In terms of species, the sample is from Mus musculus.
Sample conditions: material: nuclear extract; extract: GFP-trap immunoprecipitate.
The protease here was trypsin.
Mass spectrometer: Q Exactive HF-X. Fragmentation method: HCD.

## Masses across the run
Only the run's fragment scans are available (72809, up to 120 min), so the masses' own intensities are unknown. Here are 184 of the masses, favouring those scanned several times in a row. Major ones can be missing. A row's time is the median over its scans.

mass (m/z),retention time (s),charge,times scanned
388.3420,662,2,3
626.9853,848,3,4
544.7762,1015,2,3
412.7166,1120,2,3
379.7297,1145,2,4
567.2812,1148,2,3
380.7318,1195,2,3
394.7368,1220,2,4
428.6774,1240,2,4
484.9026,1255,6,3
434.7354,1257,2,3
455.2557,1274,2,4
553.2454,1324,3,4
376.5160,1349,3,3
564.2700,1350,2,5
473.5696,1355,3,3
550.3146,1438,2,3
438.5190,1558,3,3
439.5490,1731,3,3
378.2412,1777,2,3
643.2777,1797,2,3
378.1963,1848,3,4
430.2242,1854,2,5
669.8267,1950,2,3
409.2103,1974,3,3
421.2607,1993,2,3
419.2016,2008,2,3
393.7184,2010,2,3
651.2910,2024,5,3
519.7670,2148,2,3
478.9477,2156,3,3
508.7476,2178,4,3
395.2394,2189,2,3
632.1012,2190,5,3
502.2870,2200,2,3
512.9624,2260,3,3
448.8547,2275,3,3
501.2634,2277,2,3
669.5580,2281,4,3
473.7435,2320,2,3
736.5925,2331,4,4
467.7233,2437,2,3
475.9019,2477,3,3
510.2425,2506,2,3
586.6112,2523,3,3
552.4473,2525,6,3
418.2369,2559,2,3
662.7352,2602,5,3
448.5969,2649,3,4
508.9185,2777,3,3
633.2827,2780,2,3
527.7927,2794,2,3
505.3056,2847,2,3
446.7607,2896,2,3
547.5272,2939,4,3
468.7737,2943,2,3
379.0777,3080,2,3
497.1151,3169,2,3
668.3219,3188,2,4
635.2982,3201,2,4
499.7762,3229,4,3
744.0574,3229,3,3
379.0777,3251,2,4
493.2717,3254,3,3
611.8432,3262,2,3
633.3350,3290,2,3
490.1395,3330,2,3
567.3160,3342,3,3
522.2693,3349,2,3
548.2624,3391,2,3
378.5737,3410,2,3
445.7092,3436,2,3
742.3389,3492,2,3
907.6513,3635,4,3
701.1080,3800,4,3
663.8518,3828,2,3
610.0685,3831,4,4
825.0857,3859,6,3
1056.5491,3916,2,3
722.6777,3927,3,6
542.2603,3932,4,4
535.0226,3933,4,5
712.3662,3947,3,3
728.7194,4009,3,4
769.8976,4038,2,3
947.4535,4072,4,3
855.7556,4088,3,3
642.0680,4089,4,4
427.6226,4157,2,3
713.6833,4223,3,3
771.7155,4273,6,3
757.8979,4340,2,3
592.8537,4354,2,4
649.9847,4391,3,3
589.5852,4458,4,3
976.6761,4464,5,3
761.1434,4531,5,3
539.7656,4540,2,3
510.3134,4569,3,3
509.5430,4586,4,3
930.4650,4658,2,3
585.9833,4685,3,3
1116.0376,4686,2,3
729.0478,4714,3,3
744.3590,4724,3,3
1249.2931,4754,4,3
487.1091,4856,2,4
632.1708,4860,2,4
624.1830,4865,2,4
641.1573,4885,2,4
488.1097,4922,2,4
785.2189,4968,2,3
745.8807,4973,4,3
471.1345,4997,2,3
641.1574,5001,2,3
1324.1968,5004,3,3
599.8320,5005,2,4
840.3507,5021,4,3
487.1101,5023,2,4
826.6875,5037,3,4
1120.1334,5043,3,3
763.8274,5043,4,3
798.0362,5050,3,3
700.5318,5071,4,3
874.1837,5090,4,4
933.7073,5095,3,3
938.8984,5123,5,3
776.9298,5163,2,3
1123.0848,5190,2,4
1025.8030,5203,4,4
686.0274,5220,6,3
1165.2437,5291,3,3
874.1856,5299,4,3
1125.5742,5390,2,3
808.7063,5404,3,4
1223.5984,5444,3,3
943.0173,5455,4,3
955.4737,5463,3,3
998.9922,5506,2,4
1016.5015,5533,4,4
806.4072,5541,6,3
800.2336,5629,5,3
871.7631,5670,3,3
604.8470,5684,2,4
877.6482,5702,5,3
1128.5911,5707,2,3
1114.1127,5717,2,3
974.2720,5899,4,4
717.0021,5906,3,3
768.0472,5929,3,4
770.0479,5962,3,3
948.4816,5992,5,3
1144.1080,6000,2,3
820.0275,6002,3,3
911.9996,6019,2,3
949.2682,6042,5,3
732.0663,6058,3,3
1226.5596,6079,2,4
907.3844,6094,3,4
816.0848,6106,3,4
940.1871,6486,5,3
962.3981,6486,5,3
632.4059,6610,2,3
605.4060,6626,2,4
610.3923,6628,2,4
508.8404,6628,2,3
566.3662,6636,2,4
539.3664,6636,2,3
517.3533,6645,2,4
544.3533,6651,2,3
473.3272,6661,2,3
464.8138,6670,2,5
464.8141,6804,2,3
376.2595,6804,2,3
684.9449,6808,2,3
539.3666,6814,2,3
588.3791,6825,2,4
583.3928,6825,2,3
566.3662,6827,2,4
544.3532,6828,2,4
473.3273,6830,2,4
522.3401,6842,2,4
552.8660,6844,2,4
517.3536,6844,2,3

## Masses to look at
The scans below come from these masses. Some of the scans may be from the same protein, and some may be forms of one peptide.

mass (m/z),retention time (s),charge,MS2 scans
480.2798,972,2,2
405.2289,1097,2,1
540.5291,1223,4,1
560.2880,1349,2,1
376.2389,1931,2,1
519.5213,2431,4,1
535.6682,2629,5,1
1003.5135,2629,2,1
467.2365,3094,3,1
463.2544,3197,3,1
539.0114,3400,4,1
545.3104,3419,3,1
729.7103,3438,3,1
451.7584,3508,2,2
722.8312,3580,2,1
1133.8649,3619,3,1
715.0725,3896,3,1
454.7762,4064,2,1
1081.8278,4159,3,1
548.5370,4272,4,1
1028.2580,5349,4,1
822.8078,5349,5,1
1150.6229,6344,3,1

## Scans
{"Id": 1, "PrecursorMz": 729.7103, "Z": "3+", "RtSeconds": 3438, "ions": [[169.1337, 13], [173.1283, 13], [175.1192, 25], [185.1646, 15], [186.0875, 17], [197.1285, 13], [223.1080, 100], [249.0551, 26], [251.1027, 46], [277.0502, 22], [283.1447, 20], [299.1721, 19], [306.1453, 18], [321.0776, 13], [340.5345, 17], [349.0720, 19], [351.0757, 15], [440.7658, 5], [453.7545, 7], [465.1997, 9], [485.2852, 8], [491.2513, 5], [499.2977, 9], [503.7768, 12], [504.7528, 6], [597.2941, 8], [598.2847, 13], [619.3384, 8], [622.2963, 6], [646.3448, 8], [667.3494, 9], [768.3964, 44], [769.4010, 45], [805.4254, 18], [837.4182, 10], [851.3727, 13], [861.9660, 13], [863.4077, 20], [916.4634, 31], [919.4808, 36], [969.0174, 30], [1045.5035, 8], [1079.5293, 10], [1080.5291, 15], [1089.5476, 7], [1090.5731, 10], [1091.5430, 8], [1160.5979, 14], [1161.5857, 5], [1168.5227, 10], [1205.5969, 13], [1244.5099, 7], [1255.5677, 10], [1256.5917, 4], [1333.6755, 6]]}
Annotated peaks:
223.1080  a2
251.1027  b2
465.1997  b4
491.2513  int. YVDL
619.3384  y6
646.3448  y17³⁺
667.3494  y12²⁺
805.4254  y14²⁺
861.9660  y15²⁺
863.4077  y8
919.4808  y16²⁺
969.0174  y17²⁺
1079.5293  b9-H2O
1080.5291  b9-NH3
1090.5731  y10
1205.5969  y11
Peptide: SYVDLYLKDKVDETGNSLK [almost certain, 99%]
Source protein: DNA topoisomerase 2-alpha (Top2a, Q01320)

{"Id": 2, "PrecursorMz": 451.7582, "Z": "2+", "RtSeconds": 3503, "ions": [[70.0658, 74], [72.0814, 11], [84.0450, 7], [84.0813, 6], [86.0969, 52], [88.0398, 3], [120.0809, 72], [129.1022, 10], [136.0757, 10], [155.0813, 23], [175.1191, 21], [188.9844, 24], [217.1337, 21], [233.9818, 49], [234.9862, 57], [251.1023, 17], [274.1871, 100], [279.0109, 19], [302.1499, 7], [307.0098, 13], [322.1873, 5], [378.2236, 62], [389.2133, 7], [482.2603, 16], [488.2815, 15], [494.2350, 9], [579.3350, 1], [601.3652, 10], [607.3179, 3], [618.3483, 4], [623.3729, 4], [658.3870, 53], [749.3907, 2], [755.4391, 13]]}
Annotated peaks:
70.0658  immonium P
72.0814  immonium V
86.0969  immonium L/I
88.0398  immonium D
120.0809  immonium F
155.0813  int. PG
175.1191  y1
217.1337  a2
274.1871  y2
302.1499  b3
378.2236  y7²⁺
389.2133  y3
482.2603  int. PGLVD
488.2815  y4
601.3652  y5
658.3870  y6
755.4391  y7
Peptide: FPGLVDVR [almost certain, 99%]
Source protein: Hypermethylated in cancer 2 protein (Hic2, Q9JLZ6)

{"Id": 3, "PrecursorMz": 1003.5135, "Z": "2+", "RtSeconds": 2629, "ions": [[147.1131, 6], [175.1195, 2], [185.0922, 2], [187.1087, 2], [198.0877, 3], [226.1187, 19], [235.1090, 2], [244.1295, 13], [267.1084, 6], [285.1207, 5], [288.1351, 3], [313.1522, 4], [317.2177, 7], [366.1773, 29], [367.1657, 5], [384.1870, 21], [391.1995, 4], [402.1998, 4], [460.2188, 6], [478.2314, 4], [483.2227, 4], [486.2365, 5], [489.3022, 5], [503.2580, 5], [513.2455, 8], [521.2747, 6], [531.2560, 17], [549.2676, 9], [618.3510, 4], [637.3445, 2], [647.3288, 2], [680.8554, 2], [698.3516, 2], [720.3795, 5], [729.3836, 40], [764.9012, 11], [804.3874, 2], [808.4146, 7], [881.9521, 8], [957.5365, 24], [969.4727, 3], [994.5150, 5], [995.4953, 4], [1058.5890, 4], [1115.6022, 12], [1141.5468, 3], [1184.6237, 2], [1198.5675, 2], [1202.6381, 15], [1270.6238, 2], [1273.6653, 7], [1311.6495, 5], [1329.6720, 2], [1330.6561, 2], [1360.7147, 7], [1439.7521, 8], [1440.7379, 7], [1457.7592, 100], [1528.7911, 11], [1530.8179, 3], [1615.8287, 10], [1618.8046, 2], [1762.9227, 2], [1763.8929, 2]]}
Annotated peaks:
147.1131  y1
185.0922  int. PS
187.1087  int. SV
226.1187  b3-H2O
235.1090  int. FS
244.1295  b3
313.1522  int. TPN
317.2177  y3
391.1995  b4
460.2188  b5-H2O
478.2314  b5
489.3022  y5
521.2747  y10-NH3²⁺
531.2560  b6-H2O
549.2676  b6
618.3510  y6
637.3445  y13²⁺
680.8554  y14²⁺
720.3795  y15-H2O²⁺
729.3836  y15²⁺
764.9012  y16²⁺
804.3874  b9
808.4146  y17²⁺
881.9521  y18²⁺
957.5365  y9
994.5150  p-H2O²⁺
1058.5890  y10
1115.6022  y11
1184.6237  y12-H2O
1202.6381  y12
1273.6653  y13
1360.7147  y14
1439.7521  y15-H2O
1440.7379  y15-NH3
1457.7592  y15
1528.7911  y16
1615.8287  y17
Peptide: GSVFSAPSASGTPNKETAGLK [almost certain, 99%]
Source protein: Caldesmon 1 (Cald1, E9QA16)

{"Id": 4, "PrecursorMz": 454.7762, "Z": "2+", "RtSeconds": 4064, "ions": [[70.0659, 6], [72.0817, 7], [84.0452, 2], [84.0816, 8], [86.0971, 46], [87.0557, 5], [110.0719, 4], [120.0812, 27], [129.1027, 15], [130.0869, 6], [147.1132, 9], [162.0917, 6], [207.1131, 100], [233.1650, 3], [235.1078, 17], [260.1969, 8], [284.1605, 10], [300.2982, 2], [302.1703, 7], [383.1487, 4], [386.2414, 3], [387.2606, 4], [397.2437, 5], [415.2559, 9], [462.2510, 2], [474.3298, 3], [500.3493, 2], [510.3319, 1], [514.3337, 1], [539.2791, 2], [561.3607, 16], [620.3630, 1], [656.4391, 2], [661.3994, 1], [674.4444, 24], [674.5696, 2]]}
Annotated peaks:
84.0816  immonium K-NH3
86.0971  immonium L/I
120.0812  immonium F
129.1027  y1-H2O
130.0869  y1-NH3
147.1132  y1
207.1131  a2
235.1078  b2
260.1969  y2
284.1605  int. LST-H2O
302.1703  int. LST
415.2559  int. LSTL
474.3298  y4
561.3607  y5
656.4391  y6-H2O
674.4444  y6
Peptide: SFLSTLIK [almost certain, 99%]
Source protein: TATA-box binding protein associated factor 4 (Taf4, E9QAP7)

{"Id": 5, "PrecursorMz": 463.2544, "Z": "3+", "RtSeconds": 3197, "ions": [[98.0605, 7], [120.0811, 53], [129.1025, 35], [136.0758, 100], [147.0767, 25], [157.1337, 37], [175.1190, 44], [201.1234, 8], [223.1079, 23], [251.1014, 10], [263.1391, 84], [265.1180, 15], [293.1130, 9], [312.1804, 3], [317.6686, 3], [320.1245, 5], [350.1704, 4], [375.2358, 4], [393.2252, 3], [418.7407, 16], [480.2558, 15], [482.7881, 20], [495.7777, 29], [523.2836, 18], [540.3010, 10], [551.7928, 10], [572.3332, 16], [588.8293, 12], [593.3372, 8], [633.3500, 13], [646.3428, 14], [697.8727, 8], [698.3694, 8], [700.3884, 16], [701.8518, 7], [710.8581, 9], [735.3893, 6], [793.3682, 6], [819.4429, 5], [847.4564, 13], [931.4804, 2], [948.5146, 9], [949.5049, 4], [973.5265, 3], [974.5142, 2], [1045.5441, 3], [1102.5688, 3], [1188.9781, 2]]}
Annotated peaks:
120.0811  immonium F
157.1337  a2
175.1190  y1
523.2836  y8²⁺
551.7928  y9²⁺
572.3332  y4
700.3884  y5
847.4564  y6
931.4804  y7-NH3
948.5146  y7
1045.5441  y8
1102.5688  y9
Peptide: LATGPTFQHFLR [almost certain, 99%]
Source protein: Mitochondrial tRNA methylthiotransferase CDK5RAP1 (Cdk5rap1, Q8BTW8)
Probably co-isolated: TQREFMLSFAR, charge 3, m/z 462.57; its peaks: y3 393.2252, y4 480.2558, y5 593.3372, b6 793.3682

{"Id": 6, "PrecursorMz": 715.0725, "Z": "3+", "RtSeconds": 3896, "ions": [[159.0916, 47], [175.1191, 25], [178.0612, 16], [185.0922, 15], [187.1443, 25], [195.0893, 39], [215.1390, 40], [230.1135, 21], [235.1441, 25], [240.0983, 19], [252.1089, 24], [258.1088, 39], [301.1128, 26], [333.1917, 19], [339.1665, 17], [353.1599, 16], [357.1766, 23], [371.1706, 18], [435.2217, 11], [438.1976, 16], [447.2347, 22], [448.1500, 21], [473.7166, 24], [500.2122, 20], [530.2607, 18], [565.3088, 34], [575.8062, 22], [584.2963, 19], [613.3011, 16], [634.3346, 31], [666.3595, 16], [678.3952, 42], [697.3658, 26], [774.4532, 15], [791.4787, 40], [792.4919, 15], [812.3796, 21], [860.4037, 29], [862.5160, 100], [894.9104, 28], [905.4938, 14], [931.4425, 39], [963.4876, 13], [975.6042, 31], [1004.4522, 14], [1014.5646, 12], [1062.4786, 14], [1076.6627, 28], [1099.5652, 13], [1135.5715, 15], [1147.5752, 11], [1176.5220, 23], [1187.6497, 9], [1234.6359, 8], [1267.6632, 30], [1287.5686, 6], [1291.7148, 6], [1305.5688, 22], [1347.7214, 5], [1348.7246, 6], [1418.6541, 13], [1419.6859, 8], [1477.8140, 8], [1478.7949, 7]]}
Annotated peaks:
175.1191  y1
565.3088  y4
575.8062  b10-H2O²⁺
678.3952  y5
774.4532  y6-NH3
791.4787  y6
862.5160  y7
975.6042  y8
Peptide: LHNK[Methyl]PTFSQTIALLNIYR [highly likely, 90%]
Source protein: Splicing factor U2AF 35 kDa subunit (U2af1, Q9D883)
Probably co-isolated: GHGLSITPLPAGHMIGGTIWK, charge 3, m/z 715.05; its peaks: b2 195.0893, b3 252.1089, y2 333.1917, b7 666.3595, y8 905.4938, y12 1267.6632

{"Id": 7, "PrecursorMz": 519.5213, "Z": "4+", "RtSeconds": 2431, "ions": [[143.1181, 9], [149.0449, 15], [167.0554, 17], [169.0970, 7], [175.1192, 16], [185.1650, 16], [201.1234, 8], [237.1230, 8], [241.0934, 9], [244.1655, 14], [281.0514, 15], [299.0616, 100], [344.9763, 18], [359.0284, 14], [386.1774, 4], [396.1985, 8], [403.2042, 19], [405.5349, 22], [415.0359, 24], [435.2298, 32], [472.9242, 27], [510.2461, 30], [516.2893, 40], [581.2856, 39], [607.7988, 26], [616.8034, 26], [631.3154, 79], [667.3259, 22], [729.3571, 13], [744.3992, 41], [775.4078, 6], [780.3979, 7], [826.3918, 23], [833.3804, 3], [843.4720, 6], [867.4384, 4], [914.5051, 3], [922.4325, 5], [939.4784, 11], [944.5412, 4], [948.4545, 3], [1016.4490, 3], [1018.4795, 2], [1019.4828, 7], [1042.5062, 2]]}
Annotated peaks:
175.1192  y1
386.1774  y3-NH3
403.2042  y3
516.2893  y4
581.2856  b9²⁺
607.7988  b10-H2O²⁺
616.8034  b10²⁺
631.3154  y5
744.3992  y6
780.3979  b13²⁺
843.4720  y7
914.5051  y8
1016.4490  b8-NH3
Peptide: FRREEDAEKAVIDLNNR [almost certain, 99%]
Source protein: Splicing factor U2AF 35 kDa subunit (U2af1, Q9D883)

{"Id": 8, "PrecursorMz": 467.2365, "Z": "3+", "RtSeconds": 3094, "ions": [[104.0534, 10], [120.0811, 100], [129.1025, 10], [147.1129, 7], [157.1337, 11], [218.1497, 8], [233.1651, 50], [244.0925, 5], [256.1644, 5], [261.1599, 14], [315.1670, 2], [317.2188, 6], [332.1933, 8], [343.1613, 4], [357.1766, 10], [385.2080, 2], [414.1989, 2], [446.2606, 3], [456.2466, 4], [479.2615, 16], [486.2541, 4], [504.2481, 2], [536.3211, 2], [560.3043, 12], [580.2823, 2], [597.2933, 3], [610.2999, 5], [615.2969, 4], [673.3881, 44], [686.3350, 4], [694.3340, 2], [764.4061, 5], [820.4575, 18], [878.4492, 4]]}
Annotated peaks:
256.1644  b3
385.2080  b4
486.2541  y4
615.2969  y5
686.3350  y6
Peptide: AALEDTLAETEAR[Label:13C(6)15N(4)] [highly likely, 90%]

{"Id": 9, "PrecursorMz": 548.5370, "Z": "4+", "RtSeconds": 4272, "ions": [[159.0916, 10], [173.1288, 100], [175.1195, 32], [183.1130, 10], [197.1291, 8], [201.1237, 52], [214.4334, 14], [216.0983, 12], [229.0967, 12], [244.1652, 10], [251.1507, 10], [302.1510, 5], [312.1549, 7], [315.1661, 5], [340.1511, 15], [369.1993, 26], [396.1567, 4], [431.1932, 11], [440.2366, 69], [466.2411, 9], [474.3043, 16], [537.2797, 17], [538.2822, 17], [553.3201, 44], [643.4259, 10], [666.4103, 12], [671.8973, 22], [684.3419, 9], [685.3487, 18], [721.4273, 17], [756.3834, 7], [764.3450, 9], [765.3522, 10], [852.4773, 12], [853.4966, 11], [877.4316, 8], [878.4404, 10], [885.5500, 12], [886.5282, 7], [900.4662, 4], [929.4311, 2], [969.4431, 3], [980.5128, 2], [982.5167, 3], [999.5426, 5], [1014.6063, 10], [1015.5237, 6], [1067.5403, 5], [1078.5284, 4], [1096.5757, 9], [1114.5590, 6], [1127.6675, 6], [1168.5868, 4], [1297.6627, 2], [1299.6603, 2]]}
Annotated peaks:
175.1195  y1
229.0967  b2
302.1510  int. PFG
369.1993  y3
431.1932  int. PFGE
440.2366  y4
553.3201  y5
666.4103  y6
852.4773  y8
877.4316  b8-H2O
982.5167  y9-NH3
999.5426  y9
1078.5284  b10-NH3
1096.5757  y10
Peptide: NNETSVIHSLPFGELLAGHR [highly likely, 90%]
Source protein: Paternally-expressed gene 3 protein (Peg3, Q3URU2)

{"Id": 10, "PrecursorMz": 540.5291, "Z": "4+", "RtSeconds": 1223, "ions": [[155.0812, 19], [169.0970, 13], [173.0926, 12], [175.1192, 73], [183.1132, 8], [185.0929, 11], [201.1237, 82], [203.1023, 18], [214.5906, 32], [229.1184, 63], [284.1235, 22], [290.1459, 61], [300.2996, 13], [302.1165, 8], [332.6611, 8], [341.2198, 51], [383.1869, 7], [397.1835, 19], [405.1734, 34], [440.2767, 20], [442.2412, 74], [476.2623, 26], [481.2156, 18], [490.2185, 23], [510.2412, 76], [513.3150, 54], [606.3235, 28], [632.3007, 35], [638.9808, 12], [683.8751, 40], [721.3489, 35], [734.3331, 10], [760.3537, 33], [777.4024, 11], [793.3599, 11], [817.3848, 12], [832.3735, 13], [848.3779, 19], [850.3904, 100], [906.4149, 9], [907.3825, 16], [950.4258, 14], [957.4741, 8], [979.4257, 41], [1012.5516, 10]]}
Annotated peaks:
203.1023  b5³⁺
332.6611  b6²⁺
383.1869  b10³⁺
397.1835  b7²⁺
510.2412  b4
683.8751  y13²⁺
793.3599  b7
1012.5516  y10
Peptide: RDTHPGEPEKPPRSSANGVK [highly likely, 90%]
Source protein: Myelin expression factor 2 (Myef2, Q8C854)

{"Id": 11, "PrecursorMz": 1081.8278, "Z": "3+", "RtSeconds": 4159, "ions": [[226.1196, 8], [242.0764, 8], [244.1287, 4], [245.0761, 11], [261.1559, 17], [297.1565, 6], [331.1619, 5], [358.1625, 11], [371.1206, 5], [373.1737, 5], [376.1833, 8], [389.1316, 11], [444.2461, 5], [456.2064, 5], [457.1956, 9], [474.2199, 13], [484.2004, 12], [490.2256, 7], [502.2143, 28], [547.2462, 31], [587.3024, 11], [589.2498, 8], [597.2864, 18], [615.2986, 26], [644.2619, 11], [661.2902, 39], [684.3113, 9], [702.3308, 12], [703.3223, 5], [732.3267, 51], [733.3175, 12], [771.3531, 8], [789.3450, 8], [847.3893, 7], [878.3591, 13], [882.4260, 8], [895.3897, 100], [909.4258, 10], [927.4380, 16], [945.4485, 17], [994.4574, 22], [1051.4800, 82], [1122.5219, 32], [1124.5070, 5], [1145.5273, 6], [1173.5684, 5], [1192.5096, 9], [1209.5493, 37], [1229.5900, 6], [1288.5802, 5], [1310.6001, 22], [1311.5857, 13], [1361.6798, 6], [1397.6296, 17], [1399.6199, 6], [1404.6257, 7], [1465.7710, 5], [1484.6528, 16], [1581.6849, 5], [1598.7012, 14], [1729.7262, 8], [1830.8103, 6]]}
Annotated peaks:
242.0764  b3-H2O
244.1287  y2-NH3
245.0761  int. DE
261.1559  y2
331.1619  int. SSGV
358.1625  int. DEL
371.1206  b4-H2O
376.1833  y3
389.1316  b4
474.2199  a5
484.2004  b5-H2O
490.2256  y4
502.2143  b5
547.2462  y5
587.3024  a6
597.2864  b6-H2O
615.2986  b6
644.2619  y6-NH3
661.2902  y6
702.3308  b7
732.3267  y7
771.3531  b8-H2O
878.3591  y8-NH3
895.3897  y8
927.4380  b10-H2O
945.4485  b10
994.4574  y9
1051.4800  y10
1122.5219  y11
1209.5493  y12
1229.5900  b13
1310.6001  y13
1397.6296  y14
1484.6528  y15
1581.6849  y16-NH3
1598.7012  y16
Peptide: GSDELLSSGVINGPSTMNSSTSAGVYANGNDNK [almost certain, 99%]
Source protein: Polypyrimidine tract-binding protein 3 (Ptbp3, G3UXA6)

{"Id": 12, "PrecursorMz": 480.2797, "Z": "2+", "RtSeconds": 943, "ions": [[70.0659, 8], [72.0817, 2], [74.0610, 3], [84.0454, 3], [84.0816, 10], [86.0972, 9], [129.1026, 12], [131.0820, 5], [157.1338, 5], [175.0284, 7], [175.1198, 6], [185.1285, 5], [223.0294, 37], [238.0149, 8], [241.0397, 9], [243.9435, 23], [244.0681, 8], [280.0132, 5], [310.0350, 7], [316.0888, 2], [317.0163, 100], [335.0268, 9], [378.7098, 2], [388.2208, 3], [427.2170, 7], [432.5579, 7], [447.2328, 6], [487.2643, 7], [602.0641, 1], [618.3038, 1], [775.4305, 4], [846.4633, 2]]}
Annotated peaks:
84.0454  immonium E-H2O
86.0972  immonium L/I
157.1338  a2
185.1285  b2
388.2208  b6²⁺
775.4305  b6
846.4633  y6
Peptide: LAR[Label:13C(6)15N(4)]R[Label:13C(6)15N(4)]EER[Label:13C(6)15N(4)] [about even, 45%]
Source protein: Caldesmon 1 (Cald1, E9QA16), if the peptide is right

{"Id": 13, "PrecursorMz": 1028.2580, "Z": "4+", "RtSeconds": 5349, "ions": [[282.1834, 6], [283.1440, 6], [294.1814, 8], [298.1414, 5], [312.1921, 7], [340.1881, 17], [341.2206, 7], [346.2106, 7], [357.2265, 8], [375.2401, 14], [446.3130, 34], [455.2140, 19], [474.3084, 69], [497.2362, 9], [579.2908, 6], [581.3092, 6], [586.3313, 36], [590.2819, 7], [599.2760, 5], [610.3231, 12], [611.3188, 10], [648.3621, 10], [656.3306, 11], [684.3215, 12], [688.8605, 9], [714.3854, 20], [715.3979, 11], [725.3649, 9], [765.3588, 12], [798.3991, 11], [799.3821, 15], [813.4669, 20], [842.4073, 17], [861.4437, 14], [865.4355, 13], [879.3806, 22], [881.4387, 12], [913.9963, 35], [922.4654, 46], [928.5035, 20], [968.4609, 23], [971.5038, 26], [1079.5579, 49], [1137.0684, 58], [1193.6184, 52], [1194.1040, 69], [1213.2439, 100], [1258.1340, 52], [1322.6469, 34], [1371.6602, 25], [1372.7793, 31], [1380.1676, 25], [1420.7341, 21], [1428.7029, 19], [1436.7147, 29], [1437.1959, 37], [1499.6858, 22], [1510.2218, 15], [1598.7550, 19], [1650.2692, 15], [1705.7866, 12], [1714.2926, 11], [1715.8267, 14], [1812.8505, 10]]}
Annotated peaks:
340.1881  int. PIE
346.2106  int. VFV
357.2265  b3-H2O
375.2401  b3
446.3130  a4
455.2140  int. PIED
474.3084  b4
611.3188  b10-NH3²⁺
725.3649  b12-NH3²⁺
798.3991  b13²⁺
913.9963  y14²⁺
928.5035  b8
968.4609  b16-NH3²⁺
971.5038  y15²⁺
1079.5579  y17²⁺
1137.0684  y18²⁺
1193.6184  y19²⁺
1258.1340  y20²⁺
1322.6469  y21²⁺
1436.7147  y23²⁺
1510.2218  y24²⁺
Peptide: KVFVPIEDYFNNEELDSEDSKLRFETYSLLWQR [highly likely, 90%]
Source protein: Origin recognition complex subunit 3 (Orc3, Q9JK30)

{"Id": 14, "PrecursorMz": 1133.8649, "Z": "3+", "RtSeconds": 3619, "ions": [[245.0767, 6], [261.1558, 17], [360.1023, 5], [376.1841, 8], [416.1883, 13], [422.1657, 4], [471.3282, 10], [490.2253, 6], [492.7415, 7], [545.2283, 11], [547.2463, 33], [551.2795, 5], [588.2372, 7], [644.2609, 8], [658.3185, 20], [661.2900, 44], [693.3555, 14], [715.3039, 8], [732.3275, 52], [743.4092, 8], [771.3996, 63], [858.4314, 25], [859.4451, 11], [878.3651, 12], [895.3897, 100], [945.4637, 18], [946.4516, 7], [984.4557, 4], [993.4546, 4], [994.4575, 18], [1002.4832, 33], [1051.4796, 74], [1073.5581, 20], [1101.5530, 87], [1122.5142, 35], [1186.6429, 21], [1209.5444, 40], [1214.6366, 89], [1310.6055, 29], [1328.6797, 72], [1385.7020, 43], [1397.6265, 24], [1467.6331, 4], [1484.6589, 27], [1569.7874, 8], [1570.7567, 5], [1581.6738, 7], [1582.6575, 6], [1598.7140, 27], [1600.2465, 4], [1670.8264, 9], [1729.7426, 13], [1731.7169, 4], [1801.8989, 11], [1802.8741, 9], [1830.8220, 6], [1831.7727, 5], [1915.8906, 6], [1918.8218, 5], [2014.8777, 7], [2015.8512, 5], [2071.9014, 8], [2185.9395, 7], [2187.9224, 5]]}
Against scan 11, the neutral mass is about 156.11 Da heavier. Recurring here: scan 11's y9, y10, y11, y12, y13, y14, y15 and y16. Shifted by that mass: scan 11's b5 to 658.3185 (b6 here), b6 to 771.3996 (b7 here), b7 to 858.4314 (b8 here), b10 to 1101.5530 (b11 here), b13 to 1385.7020 (b14 here).
Annotated peaks:
245.0767  int. DE
261.1558  y2
376.1841  y3
416.1883  b4
490.2253  y4
492.7415  b10-H2O²⁺
545.2283  b5
547.2463  y5
551.2795  b11²⁺
644.2609  y6-NH3
658.3185  b6
661.2900  y6
693.3555  b14²⁺
715.3039  y7-NH3
732.3275  y7
743.4092  a7
771.3996  b7
858.4314  b8
878.3651  y8-NH3
895.3897  y8
945.4637  b9
994.4575  y9
1002.4832  b10
1051.4796  y10
1073.5581  a11
1101.5530  b11
1122.5142  y11
1186.6429  a12
1209.5444  y12
1214.6366  b12
1310.6055  y13
1328.6797  b13
1385.7020  b14
1397.6265  y14
1467.6331  y15-NH3
1484.6589  y15
1569.7874  b16
1581.6738  y16-NH3
1598.7140  y16
1670.8264  b17
1729.7426  y17
2014.8777  y20
2071.9014  y21
2185.9395  y22
Peptide: RGSDELLSSGVINGPSTMNSSTSAGVYANGNDNK [almost certain, 99%]
Source protein: Polypyrimidine tract-binding protein 3 (Ptbp3, G3UXA6)

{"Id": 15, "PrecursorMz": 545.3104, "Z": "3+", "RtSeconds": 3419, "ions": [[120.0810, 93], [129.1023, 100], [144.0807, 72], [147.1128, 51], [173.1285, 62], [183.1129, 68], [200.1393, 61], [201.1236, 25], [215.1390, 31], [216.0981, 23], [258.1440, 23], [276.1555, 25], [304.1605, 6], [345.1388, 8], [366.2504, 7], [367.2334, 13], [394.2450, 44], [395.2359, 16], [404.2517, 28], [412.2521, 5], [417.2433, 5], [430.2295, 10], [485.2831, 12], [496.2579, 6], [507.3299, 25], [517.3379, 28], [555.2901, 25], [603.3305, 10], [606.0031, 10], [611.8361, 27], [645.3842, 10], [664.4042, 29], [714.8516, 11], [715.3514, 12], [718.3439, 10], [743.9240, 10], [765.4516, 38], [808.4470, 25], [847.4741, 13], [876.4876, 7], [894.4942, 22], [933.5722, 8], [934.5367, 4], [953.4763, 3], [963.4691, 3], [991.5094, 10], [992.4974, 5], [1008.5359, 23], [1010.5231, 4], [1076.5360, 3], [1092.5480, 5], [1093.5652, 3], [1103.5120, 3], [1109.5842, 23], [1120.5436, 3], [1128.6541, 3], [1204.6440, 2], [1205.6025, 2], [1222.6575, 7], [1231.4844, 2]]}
Annotated peaks:
120.0810  immonium F
129.1023  y1-H2O
147.1128  y1
200.1393  a2
215.1390  int. LT
216.0981  int. TN
258.1440  y2-H2O
276.1555  y2
345.1388  int. TNE
394.2450  b4-H2O
404.2517  y3
412.2521  b4
496.2579  y8-NH3²⁺
507.3299  b5-H2O
517.3379  y4
555.2901  y9²⁺
603.3305  y10-NH3²⁺
611.8361  y10²⁺
664.4042  y5
765.4516  y6
876.4876  y7-H2O
894.4942  y7
991.5094  y8-NH3
1008.5359  y8
1092.5480  y9-NH3
1109.5842  y9
1204.6440  y10-H2O
1222.6575  y10
Peptide: QVALLTNETFLKEK [almost certain, 99%]
Source protein: Origin recognition complex subunit 3 (Orc3, Q9JK30)

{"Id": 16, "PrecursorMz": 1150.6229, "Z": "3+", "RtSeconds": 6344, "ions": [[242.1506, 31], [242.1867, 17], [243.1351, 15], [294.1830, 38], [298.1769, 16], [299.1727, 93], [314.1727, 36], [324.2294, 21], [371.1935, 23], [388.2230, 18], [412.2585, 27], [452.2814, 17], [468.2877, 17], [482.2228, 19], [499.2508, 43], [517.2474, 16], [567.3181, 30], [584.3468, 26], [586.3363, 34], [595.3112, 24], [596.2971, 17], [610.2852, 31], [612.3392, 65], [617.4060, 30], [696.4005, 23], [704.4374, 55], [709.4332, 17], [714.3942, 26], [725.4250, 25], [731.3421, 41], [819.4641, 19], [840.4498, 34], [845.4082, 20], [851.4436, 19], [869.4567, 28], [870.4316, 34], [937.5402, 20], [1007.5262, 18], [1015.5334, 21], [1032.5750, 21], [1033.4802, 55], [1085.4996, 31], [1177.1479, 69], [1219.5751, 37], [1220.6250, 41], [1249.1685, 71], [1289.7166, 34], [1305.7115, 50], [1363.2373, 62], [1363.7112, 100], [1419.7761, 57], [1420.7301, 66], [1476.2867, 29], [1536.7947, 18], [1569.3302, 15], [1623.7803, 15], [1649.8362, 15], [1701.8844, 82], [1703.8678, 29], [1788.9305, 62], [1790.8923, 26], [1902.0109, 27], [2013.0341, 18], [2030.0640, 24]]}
Annotated peaks:
242.1506  int. QL
242.1867  int. LK
243.1351  int. EL
294.1830  y2
298.1769  int. SPL
299.1727  int. LGQ
314.1727  b3
324.2294  int. PLI
371.1935  b4
412.2585  int. LGQL
482.2228  b5-NH3
499.2508  b5
584.3468  a6
595.3112  b6-NH3
612.3392  b6
617.4060  y5
704.4374  y6
725.4250  b7
819.4641  y7
840.4498  b8
851.4436  y15²⁺
1015.5334  y18²⁺
1032.5750  y9
1177.1479  y21²⁺
1249.1685  y23²⁺
1289.7166  y11
1305.7115  y24²⁺
1363.2373  y25²⁺
1419.7761  y26²⁺
1701.8844  y15
1788.9305  y16
1902.0109  y17
2013.0341  y18-NH3
2030.0640  y18
Peptide: AELGQLIDLGSPLIQLSPEADKENVDSPLLKF [almost certain, 99%]
Source protein: G2 and S phase-expressed protein 1 (Gtse1, Q8R080)

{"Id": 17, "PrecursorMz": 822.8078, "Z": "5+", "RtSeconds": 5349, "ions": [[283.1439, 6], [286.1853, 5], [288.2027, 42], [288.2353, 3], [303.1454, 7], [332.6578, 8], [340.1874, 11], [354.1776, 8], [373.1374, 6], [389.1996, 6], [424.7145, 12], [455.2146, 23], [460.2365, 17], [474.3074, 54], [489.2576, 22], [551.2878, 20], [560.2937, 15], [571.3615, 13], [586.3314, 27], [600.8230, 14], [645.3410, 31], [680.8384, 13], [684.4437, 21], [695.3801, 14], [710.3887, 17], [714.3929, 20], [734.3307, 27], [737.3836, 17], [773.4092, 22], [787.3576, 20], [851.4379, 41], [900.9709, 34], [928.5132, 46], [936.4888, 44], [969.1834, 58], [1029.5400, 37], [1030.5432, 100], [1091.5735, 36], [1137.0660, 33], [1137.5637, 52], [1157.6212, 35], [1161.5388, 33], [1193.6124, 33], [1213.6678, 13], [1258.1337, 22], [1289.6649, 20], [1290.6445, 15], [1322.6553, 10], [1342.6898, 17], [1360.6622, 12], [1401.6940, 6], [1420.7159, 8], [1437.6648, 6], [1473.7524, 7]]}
Same neutral mass as scan 13, at another charge and at about the same time. The peaks in common include scan 13's b4, b8, y18²⁺, y19²⁺, y20²⁺ and y21²⁺.
Annotated peaks:
286.1853  b5²⁺
340.1874  int. PIE
373.1374  int. NEE
455.2146  int. PIED
474.3074  b4
489.2576  y3
571.3615  b5
684.4437  b6
928.5132  b8
1091.5735  b9
1137.0660  y18²⁺
1137.5637  y18²⁺ isotope
1193.6124  y19²⁺
1258.1337  y20²⁺
1322.6553  y21²⁺
1342.6898  y10
Peptide: KVFVPIEDYFNNEELDSEDSKLRFETYSLLWQR [highly likely, 90%]
Source protein: Origin recognition complex subunit 3 (Orc3, Q9JK30)

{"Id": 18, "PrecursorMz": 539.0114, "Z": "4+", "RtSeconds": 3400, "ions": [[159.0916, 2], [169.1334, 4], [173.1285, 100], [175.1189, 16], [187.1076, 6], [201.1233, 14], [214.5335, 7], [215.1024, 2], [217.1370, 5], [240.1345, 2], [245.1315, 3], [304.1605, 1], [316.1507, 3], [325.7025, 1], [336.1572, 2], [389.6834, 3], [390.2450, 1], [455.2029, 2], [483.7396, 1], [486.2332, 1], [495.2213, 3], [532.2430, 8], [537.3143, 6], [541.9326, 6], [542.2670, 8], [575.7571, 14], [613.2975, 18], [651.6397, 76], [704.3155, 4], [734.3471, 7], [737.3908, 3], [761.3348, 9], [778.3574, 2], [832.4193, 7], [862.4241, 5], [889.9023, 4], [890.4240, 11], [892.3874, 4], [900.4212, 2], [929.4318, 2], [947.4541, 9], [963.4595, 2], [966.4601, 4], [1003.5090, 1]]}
Annotated peaks:
173.1285  a2
175.1189  y1
187.1076  int. DV-CO
201.1233  b2
215.1024  int. DV
316.1507  b3
336.1572  y9³⁺
389.6834  y7²⁺
455.2029  y8²⁺
486.2332  int. DVDR
495.2213  y9-NH3²⁺
532.2430  y10²⁺
541.9326  y15³⁺
542.2670  y15³⁺ isotope
575.7571  y11²⁺
613.2975  y17³⁺
651.6397  y18³⁺
704.3155  y6-NH3
734.3471  y14²⁺
761.3348  y7-NH3
778.3574  y7
890.4240  b8
892.3874  y8-NH3
1003.5090  b9
Peptide: SIDVDRGFLSGPMGSGMRDR [almost certain, 99%]
Source protein: Myelin expression factor 2 (Myef2, Q8C854)

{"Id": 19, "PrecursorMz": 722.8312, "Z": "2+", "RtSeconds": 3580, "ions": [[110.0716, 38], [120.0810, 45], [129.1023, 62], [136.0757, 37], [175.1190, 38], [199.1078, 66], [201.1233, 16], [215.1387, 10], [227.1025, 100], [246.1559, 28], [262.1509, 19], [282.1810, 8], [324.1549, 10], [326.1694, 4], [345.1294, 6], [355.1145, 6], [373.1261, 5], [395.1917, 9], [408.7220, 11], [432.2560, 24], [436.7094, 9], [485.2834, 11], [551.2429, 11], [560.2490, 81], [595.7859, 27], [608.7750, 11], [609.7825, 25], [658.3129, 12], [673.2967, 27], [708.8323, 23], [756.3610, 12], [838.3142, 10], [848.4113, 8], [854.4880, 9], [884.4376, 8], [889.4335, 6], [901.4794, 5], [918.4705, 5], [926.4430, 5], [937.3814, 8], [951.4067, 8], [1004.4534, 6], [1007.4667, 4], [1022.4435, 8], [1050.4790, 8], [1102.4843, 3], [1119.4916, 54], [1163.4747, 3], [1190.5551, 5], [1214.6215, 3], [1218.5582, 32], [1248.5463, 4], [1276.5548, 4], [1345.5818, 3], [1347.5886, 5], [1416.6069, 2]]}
Annotated peaks: no ion series assigned
Peptide: unassigned

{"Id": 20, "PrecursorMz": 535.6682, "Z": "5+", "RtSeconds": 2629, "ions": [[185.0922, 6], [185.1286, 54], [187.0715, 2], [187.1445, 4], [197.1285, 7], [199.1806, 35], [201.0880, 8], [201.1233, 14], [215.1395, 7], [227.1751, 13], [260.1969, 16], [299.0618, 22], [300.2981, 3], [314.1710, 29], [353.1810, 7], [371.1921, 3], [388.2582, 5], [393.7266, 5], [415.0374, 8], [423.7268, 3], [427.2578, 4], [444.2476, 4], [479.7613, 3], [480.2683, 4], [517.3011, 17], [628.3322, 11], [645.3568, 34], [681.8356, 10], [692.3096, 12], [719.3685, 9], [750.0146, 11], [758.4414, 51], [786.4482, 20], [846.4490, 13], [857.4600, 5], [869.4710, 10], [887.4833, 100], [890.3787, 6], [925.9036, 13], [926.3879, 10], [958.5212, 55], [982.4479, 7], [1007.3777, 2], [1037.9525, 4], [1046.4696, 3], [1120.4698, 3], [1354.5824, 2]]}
Annotated peaks:
199.1806  a2
227.1751  b2
750.0146  y20³⁺
890.3787  y15²⁺
925.9036  y16²⁺
982.4479  y17²⁺
1037.9525  y18-NH3²⁺
1046.4696  y18²⁺
Peptide: LLSLGVQLAEDDRHSHMTQGHSSR [highly likely, 90%]
Source protein: Paternally-expressed gene 3 protein (Peg3, Q3URU2)
Probably co-isolated: LAELQEQLK, charge 2, m/z 536.31; its peaks: b2 185.1286, y2 260.1969, b3 314.1710, y3 388.2582, b4 427.2578, y4 517.3011, y5 645.3568, y6 758.4414, y7 887.4833, y8 958.5212

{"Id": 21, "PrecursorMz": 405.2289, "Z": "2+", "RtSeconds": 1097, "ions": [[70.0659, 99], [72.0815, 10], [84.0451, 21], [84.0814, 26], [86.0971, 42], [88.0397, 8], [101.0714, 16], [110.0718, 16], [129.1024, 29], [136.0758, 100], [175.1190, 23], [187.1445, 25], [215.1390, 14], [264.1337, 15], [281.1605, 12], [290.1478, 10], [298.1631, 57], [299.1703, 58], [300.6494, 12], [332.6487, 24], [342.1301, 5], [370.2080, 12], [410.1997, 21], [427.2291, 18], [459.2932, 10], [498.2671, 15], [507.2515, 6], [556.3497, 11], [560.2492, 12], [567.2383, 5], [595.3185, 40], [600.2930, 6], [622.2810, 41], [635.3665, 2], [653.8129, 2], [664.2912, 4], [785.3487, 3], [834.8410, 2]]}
Annotated peaks:
70.0659  immonium P
84.0451  immonium Q-NH3
86.0971  immonium L/I
101.0714  immonium Q
187.1445  a2
215.1390  b2
298.1631  y5²⁺
370.2080  y3
498.2671  y4
595.3185  y5
Peptide: LTPQGQR[Label:13C(6)15N(4)] [highly likely, 90%]
Source protein: Small ribosomal subunit protein eS19 (Rps19, Q9CZX8)

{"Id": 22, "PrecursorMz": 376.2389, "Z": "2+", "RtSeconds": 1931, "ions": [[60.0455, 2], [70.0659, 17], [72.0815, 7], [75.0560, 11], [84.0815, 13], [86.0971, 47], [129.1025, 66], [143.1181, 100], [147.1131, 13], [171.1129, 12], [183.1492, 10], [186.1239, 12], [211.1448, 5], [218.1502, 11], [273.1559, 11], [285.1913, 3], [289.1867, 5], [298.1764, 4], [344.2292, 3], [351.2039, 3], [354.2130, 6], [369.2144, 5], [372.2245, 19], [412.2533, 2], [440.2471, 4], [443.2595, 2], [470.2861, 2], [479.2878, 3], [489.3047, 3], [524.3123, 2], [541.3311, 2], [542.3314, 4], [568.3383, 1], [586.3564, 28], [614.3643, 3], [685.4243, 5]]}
Annotated peaks:
70.0659  immonium P
72.0815  immonium V
84.0815  immonium K-NH3
86.0971  immonium L/I
129.1025  y1-H2O
147.1131  y1
183.1492  a2
211.1448  b2
298.1764  int. TPV
524.3123  y5-NH3
541.3311  y5
Peptide: IPTPVPK [more likely than not, 75%]
Source protein: Sine oculis-binding protein homolog (Sobp, Q0P5V2), if the peptide is right

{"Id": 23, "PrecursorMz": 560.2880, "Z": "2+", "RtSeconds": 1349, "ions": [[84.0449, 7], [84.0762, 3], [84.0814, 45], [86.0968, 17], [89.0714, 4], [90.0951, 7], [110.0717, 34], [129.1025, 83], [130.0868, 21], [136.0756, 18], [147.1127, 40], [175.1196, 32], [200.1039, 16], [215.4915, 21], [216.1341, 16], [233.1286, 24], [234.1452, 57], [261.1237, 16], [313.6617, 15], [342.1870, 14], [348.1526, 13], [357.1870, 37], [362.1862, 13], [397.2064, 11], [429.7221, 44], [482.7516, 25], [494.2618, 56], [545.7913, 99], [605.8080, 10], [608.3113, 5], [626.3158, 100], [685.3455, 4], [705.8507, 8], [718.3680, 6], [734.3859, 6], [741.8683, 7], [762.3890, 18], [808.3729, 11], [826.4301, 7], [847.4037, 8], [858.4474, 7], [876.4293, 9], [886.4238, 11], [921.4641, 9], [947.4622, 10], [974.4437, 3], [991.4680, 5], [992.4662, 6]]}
Annotated peaks:
84.0814  immonium K-NH3
110.0717  immonium H
129.1025  y1-H2O
130.0868  y1-NH3
136.0756  immonium Y
147.1127  y1
216.1341  y2-H2O
234.1452  y2
313.6617  b5²⁺
342.1870  b3
348.1526  int. PYS
362.1862  b6²⁺
397.2064  y3
494.2618  y4
608.3113  b5-H2O
626.3158  b5
886.4238  b7
Peptide: ANRFHPYSK [almost certain, 98%]
Source protein: Myelin expression factor 2 (Myef2, Q8C854)

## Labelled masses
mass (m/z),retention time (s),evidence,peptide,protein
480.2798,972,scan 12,LAR[Label:13C(6)15N(4)]R[Label:13C(6)15N(4)]EER[Label:13C(6)15N(4)] (only a guess),"Cald1, if the peptide is right"
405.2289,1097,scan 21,LTPQGQR[Label:13C(6)15N(4)],Rps19
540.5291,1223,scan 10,RDTHPGEPEKPPRSSANGVK,Myef2
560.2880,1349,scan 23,ANRFHPYSK,Myef2
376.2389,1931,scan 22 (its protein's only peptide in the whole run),IPTPVPK (uncertain),"Sobp, if the peptide is right (rests on one peptide)"
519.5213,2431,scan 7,FRREEDAEKAVIDLNNR,U2af1
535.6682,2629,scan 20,LLSLGVQLAEDDRHSHMTQGHSSR,Peg3
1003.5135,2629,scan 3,GSVFSAPSASGTPNKETAGLK,Cald1
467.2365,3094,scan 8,AALEDTLAETEAR[Label:13C(6)15N(4)],-
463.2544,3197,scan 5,LATGPTFQHFLR,Cdk5rap1
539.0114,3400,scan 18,SIDVDRGFLSGPMGSGMRDR,Myef2
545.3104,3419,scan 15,QVALLTNETFLKEK,Orc3
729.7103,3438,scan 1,SYVDLYLKDKVDETGNSLK,Top2a
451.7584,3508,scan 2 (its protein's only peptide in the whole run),FPGLVDVR,Hic2 (rests on one peptide)
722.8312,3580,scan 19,not assigned,-
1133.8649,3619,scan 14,RGSDELLSSGVINGPSTMNSSTSAGVYANGNDNK,Ptbp3
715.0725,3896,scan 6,LHNK[Methyl]PTFSQTIALLNIYR,U2af1
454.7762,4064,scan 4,SFLSTLIK,Taf4
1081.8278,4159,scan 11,GSDELLSSGVINGPSTMNSSTSAGVYANGNDNK,Ptbp3
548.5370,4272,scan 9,NNETSVIHSLPFGELLAGHR,Peg3
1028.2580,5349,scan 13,KVFVPIEDYFNNEELDSEDSKLRFETYSLLWQR,Orc3
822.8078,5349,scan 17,KVFVPIEDYFNNEELDSEDSKLRFETYSLLWQR,Orc3
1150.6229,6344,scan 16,AELGQLIDLGSPLIQLSPEADKENVDSPLLKF,Gtse1

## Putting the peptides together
- Scans 6 and 7: 2 peptides of Splicing factor U2AF 35 kDa subunit (U2af1, Q9D883). These scans cover residues 36-53 and 117-133 of its 239 residues.
- Scans 9 and 20: 2 peptides of Paternally-expressed gene 3 protein (Peg3, Q3URU2). These scans cover residues 129-152 and 826-845 of its 1571 residues.
- Scans 10, 18 and 23: 3 peptides of Myelin expression factor 2 (Myef2, Q8C854). These scans cover residues 25-44, 68-76 and 489-508 of its 591 residues.
- Scans 11 and 14: 2 peptides of Polypyrimidine tract-binding protein 3 (Ptbp3, G3UXA6). These scans cover residues 15-48 of its 554 residues.
- Scans 13, 15 and 17: 2 peptides of Origin recognition complex subunit 3 (Orc3, Q9JK30). These scans cover residues 28-60 and 390-403 of its 715 residues.